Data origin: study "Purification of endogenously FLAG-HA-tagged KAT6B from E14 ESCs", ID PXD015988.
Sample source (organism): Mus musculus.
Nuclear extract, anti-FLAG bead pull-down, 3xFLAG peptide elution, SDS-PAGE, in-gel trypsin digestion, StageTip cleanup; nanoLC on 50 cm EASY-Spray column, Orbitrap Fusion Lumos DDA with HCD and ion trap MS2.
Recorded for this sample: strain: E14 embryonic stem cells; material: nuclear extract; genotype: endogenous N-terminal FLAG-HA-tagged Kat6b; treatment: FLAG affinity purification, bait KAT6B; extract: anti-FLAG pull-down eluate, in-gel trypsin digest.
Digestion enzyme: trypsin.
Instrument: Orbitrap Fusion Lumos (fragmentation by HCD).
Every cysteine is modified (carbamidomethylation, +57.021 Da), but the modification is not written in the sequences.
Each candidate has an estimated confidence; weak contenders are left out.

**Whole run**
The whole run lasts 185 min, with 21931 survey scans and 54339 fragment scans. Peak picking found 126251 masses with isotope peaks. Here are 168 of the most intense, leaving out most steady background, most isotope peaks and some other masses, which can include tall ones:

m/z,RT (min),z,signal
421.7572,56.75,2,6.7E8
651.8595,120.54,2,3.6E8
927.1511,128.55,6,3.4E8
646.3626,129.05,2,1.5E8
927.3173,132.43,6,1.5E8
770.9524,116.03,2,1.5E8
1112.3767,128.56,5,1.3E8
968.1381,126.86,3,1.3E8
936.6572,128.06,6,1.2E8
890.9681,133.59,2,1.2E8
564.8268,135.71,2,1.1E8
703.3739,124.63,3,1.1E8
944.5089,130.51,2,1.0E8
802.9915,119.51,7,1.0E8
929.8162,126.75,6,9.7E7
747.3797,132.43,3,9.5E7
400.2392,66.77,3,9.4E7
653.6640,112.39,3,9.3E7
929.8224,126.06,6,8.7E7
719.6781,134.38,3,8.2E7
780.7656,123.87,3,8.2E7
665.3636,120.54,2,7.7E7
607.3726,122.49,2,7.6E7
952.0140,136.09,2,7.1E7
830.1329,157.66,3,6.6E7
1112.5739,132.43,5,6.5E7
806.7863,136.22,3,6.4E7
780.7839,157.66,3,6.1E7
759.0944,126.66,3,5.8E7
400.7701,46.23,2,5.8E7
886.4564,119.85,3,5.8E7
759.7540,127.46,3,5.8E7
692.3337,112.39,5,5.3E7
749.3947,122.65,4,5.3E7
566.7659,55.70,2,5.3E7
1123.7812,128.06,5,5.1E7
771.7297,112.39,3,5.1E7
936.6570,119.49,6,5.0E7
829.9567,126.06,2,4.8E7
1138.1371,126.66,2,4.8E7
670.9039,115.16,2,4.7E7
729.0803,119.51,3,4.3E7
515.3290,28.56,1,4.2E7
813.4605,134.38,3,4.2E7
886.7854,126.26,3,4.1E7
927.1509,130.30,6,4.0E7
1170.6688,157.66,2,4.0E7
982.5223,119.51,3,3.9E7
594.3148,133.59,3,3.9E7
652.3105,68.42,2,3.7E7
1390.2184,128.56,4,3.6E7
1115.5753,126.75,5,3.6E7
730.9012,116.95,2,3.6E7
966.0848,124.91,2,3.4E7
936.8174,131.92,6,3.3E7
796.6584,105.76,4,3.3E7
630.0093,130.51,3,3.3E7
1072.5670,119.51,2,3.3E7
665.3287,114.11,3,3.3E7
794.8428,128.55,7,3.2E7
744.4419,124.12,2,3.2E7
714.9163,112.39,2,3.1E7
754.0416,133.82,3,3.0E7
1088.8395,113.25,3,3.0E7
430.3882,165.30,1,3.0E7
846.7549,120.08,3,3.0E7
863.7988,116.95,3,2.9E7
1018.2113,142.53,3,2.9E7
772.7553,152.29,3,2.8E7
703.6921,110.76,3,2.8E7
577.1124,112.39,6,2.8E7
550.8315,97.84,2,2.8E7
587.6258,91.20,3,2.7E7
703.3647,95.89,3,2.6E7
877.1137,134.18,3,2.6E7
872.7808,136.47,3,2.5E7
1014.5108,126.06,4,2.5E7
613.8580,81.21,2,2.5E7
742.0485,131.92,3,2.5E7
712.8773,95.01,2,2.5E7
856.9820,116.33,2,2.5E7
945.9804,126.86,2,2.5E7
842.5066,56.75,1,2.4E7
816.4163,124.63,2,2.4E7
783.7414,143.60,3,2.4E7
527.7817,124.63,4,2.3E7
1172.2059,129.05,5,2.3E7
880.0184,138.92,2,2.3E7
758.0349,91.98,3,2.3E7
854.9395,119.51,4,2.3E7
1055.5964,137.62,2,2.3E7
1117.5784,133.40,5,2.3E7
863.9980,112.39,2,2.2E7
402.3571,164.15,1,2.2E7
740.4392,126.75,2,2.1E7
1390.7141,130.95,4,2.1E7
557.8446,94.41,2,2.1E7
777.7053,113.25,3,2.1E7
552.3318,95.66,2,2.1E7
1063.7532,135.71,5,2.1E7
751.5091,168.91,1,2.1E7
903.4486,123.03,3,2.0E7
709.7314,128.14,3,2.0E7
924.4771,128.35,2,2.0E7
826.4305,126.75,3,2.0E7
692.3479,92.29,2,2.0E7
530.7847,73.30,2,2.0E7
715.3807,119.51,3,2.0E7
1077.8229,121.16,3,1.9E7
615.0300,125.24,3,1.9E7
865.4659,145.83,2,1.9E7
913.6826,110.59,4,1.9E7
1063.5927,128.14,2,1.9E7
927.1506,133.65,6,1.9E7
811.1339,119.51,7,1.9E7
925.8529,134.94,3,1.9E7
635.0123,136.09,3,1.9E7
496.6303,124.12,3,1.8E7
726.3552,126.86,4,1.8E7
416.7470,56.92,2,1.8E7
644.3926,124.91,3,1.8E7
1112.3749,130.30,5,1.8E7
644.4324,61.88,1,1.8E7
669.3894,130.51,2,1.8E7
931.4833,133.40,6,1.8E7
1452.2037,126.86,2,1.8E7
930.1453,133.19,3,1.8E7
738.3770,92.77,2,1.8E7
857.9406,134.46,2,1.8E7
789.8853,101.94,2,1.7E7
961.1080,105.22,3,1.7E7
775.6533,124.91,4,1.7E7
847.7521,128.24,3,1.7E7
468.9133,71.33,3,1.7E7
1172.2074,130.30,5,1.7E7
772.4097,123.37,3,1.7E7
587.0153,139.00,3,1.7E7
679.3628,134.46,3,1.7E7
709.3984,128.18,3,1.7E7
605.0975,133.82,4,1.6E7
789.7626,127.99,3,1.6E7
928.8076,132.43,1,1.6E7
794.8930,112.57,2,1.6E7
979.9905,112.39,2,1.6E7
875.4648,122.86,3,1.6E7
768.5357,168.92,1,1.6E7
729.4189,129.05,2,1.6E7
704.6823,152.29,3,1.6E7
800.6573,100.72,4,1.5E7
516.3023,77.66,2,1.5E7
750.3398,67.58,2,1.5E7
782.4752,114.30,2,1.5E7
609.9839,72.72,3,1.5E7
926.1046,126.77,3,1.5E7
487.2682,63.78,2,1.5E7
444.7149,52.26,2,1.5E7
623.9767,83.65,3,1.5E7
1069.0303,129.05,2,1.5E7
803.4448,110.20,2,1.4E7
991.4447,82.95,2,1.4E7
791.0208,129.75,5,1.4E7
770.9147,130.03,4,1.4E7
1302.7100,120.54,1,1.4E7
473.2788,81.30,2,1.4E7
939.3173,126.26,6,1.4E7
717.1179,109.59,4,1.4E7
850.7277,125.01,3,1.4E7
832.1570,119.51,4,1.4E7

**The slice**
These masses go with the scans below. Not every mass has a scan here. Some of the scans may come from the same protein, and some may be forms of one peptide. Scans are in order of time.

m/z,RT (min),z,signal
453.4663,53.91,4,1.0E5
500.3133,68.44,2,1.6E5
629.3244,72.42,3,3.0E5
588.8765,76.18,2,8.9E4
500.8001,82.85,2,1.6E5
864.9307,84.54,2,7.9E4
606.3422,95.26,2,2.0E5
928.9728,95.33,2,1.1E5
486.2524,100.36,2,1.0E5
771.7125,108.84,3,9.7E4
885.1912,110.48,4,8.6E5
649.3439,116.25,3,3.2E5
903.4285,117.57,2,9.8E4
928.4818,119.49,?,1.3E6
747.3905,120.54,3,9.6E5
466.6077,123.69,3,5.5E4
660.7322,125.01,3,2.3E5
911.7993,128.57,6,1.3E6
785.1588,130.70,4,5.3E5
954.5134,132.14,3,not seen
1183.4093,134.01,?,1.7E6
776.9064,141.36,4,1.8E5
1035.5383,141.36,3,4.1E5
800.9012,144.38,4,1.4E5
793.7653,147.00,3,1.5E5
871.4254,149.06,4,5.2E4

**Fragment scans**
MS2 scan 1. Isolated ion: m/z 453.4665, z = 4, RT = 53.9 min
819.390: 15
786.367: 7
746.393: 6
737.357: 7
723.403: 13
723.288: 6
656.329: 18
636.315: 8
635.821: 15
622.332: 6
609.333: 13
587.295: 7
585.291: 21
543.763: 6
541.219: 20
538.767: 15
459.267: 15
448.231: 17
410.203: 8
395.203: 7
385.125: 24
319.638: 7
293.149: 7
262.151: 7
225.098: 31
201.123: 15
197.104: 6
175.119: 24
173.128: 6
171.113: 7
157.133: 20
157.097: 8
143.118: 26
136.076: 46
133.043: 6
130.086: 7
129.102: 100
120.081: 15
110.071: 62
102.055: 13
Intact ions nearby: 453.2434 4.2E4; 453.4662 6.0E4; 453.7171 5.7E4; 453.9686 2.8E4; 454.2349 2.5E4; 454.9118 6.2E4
Proposed sequence: GVSHCPPSGLYAHLCR, firm
Peak identities:
175.119: y1
448.231: y3
585.291: y4
293.149: y4^2+
656.329: y5
819.390: y6
410.203: y6^2+
538.767: y9^2+
587.295: y10^2+
635.821: y11^2+
157.097: b2
541.219: b5
319.638: b6^2+
129.102: a2
143.118: int(GL-CO)
171.113: int(GL)
197.104: int(SH-CO)
225.098: int(SH)
110.071: immonium H
133.043: immonium C(cam)
136.076: immonium Y

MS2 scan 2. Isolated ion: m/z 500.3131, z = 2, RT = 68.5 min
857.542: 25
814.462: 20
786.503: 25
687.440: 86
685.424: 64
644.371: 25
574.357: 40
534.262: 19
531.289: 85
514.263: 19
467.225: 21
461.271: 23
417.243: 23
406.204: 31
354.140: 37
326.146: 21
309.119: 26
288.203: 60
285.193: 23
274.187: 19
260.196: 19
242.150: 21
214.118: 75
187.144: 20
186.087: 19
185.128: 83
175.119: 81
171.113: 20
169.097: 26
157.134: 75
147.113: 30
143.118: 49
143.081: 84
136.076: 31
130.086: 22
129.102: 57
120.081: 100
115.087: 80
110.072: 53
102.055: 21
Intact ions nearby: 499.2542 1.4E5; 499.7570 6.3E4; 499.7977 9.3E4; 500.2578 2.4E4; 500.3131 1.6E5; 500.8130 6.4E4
Proposed sequence: AAAVLINSIK, firm
Peak identities:
147.113: y1
260.196: y2
461.271: y4
574.357: y5
687.440: y6
786.503: y7
857.542: y8
143.081: b2
214.118: b3
129.102: y1-H2O
130.086: y1-NH3
115.087: a2
242.150: int(AAV)

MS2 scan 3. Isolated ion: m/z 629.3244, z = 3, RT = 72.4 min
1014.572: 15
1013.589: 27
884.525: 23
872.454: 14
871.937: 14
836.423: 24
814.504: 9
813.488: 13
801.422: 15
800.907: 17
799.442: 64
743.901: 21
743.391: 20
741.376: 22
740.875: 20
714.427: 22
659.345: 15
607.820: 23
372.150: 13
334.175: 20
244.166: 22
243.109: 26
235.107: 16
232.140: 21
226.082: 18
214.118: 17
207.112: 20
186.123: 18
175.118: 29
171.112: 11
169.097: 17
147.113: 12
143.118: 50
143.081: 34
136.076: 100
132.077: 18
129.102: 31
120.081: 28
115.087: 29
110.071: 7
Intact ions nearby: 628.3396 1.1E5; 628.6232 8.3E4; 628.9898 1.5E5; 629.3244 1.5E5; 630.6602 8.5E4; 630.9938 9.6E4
Proposed sequence: AAAADTGLPVGECEVLRR with an M+1 precursor, good
Peak identities:
175.118: y1
607.820: y10^2+
743.391: y13^2+
800.907: y14^2+
836.423: y15^2+
871.937: y16^2+
143.081: b2
214.118: b3
115.087: a2
186.123: a3

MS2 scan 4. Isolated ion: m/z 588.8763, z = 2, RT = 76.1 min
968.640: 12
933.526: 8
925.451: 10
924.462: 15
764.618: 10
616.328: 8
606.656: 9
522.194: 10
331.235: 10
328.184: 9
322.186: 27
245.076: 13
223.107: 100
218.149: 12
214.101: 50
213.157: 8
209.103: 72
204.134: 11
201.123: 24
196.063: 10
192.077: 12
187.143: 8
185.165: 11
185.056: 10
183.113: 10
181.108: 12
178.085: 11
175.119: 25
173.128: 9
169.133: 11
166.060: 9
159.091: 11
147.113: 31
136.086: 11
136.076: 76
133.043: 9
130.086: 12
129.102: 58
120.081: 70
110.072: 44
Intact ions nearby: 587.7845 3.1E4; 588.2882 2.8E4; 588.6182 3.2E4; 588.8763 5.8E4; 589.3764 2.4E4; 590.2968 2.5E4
Proposed sequence: AHLLLVQALAK, firm
Peak identities:
147.113: y1
218.149: y2
331.235: y3
968.640: y9
209.103: b2
322.186: b3
129.102: y1-H2O
130.086: y1-NH3
201.123: y2-NH3
181.108: a2
110.072: immonium H

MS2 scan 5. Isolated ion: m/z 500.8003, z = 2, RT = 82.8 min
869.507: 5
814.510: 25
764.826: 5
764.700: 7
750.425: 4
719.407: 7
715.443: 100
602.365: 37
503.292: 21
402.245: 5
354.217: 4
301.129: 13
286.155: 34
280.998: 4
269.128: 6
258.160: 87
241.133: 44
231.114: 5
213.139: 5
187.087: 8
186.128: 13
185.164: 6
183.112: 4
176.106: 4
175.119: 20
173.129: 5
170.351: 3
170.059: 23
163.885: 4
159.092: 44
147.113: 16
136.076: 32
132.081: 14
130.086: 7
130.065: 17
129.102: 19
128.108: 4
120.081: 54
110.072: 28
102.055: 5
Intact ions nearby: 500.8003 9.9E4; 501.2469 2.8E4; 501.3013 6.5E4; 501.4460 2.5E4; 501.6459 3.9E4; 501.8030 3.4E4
Proposed sequence: WVLVTAGVR, firm
Peak identities:
175.119: y1
402.245: y4
503.292: y5
602.365: y6
715.443: y7
814.510: y8
286.155: b2
258.160: a2
159.092: immonium W

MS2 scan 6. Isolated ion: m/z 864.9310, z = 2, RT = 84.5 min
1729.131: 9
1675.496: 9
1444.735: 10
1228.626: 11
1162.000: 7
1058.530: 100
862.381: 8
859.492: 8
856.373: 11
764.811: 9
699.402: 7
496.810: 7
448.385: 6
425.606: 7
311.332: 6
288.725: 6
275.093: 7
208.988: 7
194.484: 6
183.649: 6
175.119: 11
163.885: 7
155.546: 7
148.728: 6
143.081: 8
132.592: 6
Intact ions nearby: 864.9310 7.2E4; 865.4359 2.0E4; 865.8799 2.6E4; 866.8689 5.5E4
Proposed sequence: AAAADTGLPVGECEVLR, good
Peak identities:
175.119: y1
1058.530: y9
1228.626: y11
143.081: b2

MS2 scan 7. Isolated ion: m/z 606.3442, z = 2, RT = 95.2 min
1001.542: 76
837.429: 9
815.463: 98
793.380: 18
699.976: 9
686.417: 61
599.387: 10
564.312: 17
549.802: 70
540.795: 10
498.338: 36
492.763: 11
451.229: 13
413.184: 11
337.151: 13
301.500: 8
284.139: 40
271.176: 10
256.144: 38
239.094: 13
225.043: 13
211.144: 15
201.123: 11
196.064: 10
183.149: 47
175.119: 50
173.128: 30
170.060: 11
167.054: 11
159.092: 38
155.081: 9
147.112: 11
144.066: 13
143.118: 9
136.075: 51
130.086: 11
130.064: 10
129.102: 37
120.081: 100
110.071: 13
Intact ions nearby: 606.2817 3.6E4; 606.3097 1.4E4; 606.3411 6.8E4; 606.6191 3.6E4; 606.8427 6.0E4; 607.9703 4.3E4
Proposed sequence: LPWESTPILR, firm
Peak identities:
175.119: y1
498.338: y4
599.387: y5
686.417: y6
815.463: y7
1001.542: y8
549.802: y9^2+
211.144: b2
271.176: y2-NH3
492.763: y8-NH3^2+
540.795: y9-H2O^2+
793.380: b7-H2O
183.149: a2
256.144: int(PW-CO)
284.139: int(PW)
413.184: int(PWE)
159.092: immonium W

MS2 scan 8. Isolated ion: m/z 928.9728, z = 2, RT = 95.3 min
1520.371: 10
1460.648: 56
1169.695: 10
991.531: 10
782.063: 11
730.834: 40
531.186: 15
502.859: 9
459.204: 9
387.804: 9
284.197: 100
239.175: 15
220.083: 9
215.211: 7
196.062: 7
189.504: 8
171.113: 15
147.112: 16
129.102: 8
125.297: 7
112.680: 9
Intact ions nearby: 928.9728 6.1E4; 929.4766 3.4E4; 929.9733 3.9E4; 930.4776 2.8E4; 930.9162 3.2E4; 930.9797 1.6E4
Proposed sequence: GLLLPCSADPSLAQEASK, tentative
Peak identities:
147.112: y1
1460.648: y14
730.834: y14^2+
171.113: b2
284.197: b3
129.102: y1-H2O
531.186: int(PCSAD)

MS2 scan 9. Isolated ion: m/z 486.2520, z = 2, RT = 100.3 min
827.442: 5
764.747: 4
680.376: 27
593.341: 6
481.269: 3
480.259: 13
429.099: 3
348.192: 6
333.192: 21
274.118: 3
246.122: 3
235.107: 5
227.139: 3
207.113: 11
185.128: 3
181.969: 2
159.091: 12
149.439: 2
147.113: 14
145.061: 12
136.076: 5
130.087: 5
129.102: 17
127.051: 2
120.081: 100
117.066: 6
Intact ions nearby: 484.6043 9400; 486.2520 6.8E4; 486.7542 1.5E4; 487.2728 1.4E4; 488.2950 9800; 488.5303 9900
Proposed sequence: GSFSLFWK, firm
Peak identities:
147.113: y1
333.192: y2
480.259: y3
593.341: y4
680.376: y5
827.442: y6
145.061: b2
129.102: y1-H2O
130.087: y1-NH3
127.051: b2-H2O
274.118: b3-H2O
117.066: a2
207.113: int(SF-CO)
235.107: int(SF)
348.192: int(FSL)
120.081: immonium F
159.091: immonium W

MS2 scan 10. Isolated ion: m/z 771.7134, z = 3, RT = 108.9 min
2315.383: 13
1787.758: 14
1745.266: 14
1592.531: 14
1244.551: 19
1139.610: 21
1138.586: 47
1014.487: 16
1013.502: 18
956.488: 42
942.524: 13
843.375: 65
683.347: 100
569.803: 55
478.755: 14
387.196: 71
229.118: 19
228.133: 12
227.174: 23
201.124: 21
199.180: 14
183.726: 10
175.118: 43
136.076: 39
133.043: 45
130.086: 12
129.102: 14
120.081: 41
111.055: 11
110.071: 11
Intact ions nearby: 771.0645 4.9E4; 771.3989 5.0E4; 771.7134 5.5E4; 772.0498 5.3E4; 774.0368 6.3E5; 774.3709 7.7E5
Proposed sequence: ILTSQDVQALACGLCPAQPDR, good
Peak identities:
175.118: y1
387.196: y3
683.347: y6
843.375: y7
1244.551: y11
227.174: b2
956.488: b9
199.180: a2
228.133: int(VQ)
133.043: immonium C(cam)

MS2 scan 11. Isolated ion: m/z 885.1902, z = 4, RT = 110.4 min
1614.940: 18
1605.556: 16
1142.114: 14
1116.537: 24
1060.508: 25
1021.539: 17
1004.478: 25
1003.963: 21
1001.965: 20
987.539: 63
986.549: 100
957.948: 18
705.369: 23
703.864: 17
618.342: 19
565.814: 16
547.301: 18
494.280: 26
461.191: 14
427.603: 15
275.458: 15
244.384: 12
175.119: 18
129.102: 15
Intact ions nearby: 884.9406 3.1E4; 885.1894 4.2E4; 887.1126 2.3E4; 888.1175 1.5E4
Proposed sequence: TKPPPNPGFLSHLPSCDCLLCASPALSAVCLR with an M+2 precursor, tentative or TKPPPN[+0.9840]PGFLSHLPSCDCLLCASPALSAVCLR with an M+1 precursor, speculative
Either deamidation, or the instrument picked a heavier isotope.
Peak identities, assuming the first:
175.119: y1
547.301: y4
618.342: y5
705.369: y6
986.549: y9
1116.537: b20^2+

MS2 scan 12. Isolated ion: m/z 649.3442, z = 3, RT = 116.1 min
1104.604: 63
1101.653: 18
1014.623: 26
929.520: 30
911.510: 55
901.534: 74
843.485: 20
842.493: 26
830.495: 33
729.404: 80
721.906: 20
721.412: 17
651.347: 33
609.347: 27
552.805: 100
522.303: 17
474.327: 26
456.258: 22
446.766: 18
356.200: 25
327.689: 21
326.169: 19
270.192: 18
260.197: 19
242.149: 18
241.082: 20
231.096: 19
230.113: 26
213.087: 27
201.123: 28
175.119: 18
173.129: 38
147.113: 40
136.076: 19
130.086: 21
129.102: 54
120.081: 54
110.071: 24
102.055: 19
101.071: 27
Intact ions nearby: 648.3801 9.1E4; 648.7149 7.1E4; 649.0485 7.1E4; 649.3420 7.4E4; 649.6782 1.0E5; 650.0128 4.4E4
Proposed sequence: EETQQLLPDLKEFLSR, good
Peak identities:
175.119: y1
522.303: y4
651.347: y5
446.766: y7^2+
1104.604: y9
552.805: y9^2+
609.347: y10^2+
721.412: y12-NH3^2+
241.082: b2-H2O
102.055: a1
231.096: a2
326.169: int(LPD)
101.071: immonium Q
120.081: immonium F
Further peaks fit a co-eluting peptide: RLPGFTGLSIADQITLLK/3 at m/z 648.38, with y1 147.113, y2 260.197, b2 270.192, y4 474.327, b7 729.404, y7 830.495, b8 842.493, y8 901.534, b9 929.520, y9 1014.623, y10 1101.653

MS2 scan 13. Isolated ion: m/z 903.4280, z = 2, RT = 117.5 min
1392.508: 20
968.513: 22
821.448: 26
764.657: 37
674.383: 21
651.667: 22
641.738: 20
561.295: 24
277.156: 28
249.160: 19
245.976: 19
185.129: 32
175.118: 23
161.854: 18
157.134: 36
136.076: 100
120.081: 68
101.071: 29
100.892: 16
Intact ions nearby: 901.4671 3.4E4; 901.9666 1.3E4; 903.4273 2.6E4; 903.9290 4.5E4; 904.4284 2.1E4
Proposed sequence: ALYDSCQFFLSGLER, good
Peak identities:
175.118: y1
561.295: y5
674.383: y6
821.448: y7
968.513: y8
185.129: b2
157.134: a2
249.160: int(LY-CO)
277.156: int(LY)
101.071: immonium Q
120.081: immonium F
136.076: immonium Y

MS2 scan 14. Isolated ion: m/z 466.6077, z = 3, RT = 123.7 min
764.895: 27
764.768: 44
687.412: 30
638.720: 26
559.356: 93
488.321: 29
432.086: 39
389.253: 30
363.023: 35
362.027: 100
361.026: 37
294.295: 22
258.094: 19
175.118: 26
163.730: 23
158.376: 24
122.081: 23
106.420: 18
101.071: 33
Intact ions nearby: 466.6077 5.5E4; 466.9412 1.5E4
Proposed sequence: AQGLDLLQAVLTR, good
Peak identities:
175.118: y1
389.253: y3
488.321: y4
559.356: y5
687.412: y6
101.071: immonium Q

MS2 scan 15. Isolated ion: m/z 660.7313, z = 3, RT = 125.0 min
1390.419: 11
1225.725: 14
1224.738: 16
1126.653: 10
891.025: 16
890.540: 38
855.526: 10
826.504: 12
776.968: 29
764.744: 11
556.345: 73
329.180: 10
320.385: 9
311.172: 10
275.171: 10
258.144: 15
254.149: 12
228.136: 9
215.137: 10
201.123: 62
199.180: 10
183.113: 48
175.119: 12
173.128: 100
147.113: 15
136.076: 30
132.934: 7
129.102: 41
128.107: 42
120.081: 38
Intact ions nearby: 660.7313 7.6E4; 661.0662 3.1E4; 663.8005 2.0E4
Proposed sequence: VTAGVSLLLSVLRDPALQK, good
Peak identities:
147.113: y1
275.171: y2
556.345: y5
1126.653: y10
776.968: y14^2+
826.504: y15^2+
890.540: y17^2+
201.123: b2
329.180: b4
129.102: y1-H2O
258.144: y2-NH3
183.113: b2-H2O
254.149: b3-H2O
311.172: b4-H2O
173.128: a2
228.136: int(AGV)

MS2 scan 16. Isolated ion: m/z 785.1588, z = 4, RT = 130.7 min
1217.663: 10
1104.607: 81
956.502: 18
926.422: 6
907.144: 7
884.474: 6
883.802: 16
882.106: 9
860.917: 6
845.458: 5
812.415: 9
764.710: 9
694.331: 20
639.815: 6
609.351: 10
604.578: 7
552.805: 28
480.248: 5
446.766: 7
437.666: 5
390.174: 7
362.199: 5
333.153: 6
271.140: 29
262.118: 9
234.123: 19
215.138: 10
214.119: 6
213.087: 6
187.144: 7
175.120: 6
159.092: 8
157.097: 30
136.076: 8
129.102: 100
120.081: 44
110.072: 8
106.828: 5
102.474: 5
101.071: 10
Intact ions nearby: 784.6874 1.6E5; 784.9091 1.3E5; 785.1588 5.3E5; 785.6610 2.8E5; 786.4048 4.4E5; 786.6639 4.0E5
Proposed sequence: GVNFATLLCSKEETQQ[+0.9840]LLPDLKEFLSR, speculative or GVNFATLLCSKEETQ[+0.9840]QLLPDLKEFLSR, speculative or GVNFATLLCSKEETQQLLPDLKEFLSR with an M+1 precursor, speculative
Peak identities, assuming the first:
175.120: y1
446.766: y7^2+
1104.607: y9
552.805: y9^2+
609.351: y10^2+
812.415: y20^3+
883.802: y22^3+
956.502: y24^3+
157.097: b2
271.140: b3
129.102: a2
187.144: int(TL-CO)
213.087: int(PD)
214.119: int(VN)
215.138: int(TL)
234.123: int(NF-CO)
262.118: int(NF)
333.153: int(NFA)
101.071: immonium Q
120.081: immonium F

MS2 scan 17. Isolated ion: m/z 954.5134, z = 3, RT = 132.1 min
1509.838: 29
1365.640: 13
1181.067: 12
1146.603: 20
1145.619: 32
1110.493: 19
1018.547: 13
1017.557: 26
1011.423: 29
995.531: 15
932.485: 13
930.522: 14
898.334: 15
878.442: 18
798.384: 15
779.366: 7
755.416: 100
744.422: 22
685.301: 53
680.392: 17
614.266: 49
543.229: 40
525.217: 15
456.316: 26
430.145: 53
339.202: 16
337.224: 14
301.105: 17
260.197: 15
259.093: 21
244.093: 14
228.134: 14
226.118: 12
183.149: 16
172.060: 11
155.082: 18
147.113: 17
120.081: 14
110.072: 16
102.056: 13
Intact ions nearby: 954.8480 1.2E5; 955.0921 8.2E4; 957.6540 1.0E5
Proposed sequence: GPALELVDTVLNEPGPIQSSVNSSPVLK with an M+1 precursor, good
Peak identities:
147.113: y1
260.197: y2
456.316: y4
744.422: y7
930.522: y9
1017.557: y10
1145.619: y11
1509.838: y15
755.416: y15^2+
155.082: b2
226.118: b3
339.202: b4
680.392: b7
995.531: b10
228.134: int(LN)
244.093: int(NE)
102.056: immonium E

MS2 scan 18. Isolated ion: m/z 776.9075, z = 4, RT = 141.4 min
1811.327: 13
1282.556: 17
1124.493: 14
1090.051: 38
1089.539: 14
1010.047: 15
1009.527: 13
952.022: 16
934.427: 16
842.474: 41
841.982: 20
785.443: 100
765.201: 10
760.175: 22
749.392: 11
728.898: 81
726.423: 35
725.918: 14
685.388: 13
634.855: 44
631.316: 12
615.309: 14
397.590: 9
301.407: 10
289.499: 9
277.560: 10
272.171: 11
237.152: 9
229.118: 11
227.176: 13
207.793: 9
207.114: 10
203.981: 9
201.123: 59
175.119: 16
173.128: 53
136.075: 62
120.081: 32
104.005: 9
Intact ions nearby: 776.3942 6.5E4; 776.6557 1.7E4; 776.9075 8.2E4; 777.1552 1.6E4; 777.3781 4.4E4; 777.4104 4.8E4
Proposed sequence: SILDLAELACDGYLLSTPQRPPLYLER with an M+1 precursor, good
Peak identities:
175.119: y1
634.855: y10^2+
685.388: y11^2+
728.898: y12^2+
785.443: y13^2+
841.982: y14^2+
952.022: y16^2+
1009.527: y17^2+
1089.539: y18^2+
201.123: b2
173.128: a2
227.176: int(IL)
229.118: int(LD)
136.075: immonium Y

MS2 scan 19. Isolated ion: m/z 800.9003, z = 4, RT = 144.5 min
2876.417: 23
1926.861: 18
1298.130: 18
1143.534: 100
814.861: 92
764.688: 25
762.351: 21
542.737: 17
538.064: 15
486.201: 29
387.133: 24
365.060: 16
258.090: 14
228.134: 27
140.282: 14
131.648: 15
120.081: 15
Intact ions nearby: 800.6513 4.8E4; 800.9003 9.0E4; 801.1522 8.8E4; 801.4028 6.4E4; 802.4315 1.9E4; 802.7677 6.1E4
Proposed sequence: LNALSFLVLLEDGSVPCEVPHFASPTACR with an M+1 precursor, tentative
Peak identities:
762.351: y7
1143.534: y10
814.861: y14^2+
228.134: b2
258.090: int(PC)
387.133: int(PCE)
486.201: int(VPCE)
120.081: immonium F

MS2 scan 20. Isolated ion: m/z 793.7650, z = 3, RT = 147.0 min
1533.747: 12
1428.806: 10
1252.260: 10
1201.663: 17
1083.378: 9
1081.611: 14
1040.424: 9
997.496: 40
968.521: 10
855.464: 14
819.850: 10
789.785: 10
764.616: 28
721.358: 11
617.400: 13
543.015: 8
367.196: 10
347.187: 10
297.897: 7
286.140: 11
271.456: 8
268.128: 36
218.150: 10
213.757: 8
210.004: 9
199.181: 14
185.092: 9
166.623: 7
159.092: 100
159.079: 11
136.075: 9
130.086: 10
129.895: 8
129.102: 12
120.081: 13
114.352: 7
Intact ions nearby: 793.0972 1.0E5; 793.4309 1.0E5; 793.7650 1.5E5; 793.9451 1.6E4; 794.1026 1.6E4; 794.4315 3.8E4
Proposed sequence: LLDDKAQALLWLYICTLEAK with an M+2 precursor, good
Peak identities:
218.150: y2
347.187: y3
721.358: y6
997.496: y8
855.464: b8
1081.611: b10
129.102: y1-H2O
130.086: y1-NH3
199.181: a2
136.075: immonium Y
159.092: immonium W

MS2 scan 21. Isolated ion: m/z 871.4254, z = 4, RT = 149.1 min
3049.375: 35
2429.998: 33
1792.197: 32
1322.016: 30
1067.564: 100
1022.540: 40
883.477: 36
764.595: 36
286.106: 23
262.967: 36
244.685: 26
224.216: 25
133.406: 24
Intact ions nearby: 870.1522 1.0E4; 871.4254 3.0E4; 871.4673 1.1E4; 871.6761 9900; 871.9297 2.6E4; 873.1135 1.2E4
Proposed sequence: EEWKFDTLCDLYDTLTITQAVIFCNTKR with an M+2 precursor, tentative
Peak identities:
883.477: y15^2+
1022.540: y17^2+

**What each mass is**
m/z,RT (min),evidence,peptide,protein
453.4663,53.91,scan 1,GVSHCPPSGLYAHLCR,Espl1
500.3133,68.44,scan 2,AAAVLINSIK,a variant or close relative of Espl1
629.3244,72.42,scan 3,AAAADTGLPVGECEVLRR with an M+1 precursor,Espl1
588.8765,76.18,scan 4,AHLLLVQALAK,Espl1
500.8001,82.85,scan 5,WVLVTAGVR,Espl1
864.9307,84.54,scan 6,AAAADTGLPVGECEVLR,Espl1
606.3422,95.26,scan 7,LPWESTPILR,a variant or close relative of Espl1
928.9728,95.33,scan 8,GLLLPCSADPSLAQEASK (uncertain),"Espl1, if the peptide is right"
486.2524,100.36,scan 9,GSFSLFWK,Espl1
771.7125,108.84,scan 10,ILTSQDVQALACGLCPAQPDR,Espl1
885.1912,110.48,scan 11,TKPPPNPGFLSHLPSCDCLLCASPALSAVCLR with an M+2 precursor (uncertain),"Espl1, if the peptide is right"
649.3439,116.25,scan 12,EETQQLLPDLKEFLSR,Espl1
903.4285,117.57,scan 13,ALYDSCQFFLSGLER,Espl1
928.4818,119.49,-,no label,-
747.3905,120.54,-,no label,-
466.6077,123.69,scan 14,AQGLDLLQAVLTR,Espl1
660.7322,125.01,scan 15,VTAGVSLLLSVLRDPALQK,Espl1
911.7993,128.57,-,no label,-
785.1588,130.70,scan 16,GVNFATLLCSKEETQQ[+0.9840]LLPDLKEFLSR (only a guess),"Espl1, if the peptide is right"
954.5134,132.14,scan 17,GPALELVDTVLNEPGPIQSSVNSSPVLK with an M+1 precursor,Espl1
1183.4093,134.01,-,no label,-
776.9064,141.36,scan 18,SILDLAELACDGYLLSTPQRPPLYLER with an M+1 precursor,Espl1
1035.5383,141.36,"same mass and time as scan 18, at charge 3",SILDLAELACDGYLLSTPQRPPLYLER with an M+1 precursor,Espl1
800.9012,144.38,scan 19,LNALSFLVLLEDGSVPCEVPHFASPTACR with an M+1 precursor (uncertain),"Espl1, if the peptide is right"
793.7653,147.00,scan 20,LLDDKAQALLWLYICTLEAK with an M+2 precursor,Espl1
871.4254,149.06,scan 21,EEWKFDTLCDLYDTLTITQAVIFCNTKR with an M+2 precursor (uncertain),"Eif4a3, if the peptide is right"

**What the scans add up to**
- Scans 1, 2, 3, 4, 5, 6, 7, 9, 10, 12, 13, 14, 15, 17, 18 and 20: 16 peptides of Separin (Espl1, P60330) or of its close relatives. Scans 8, 11, 16 and 19 may belong here too.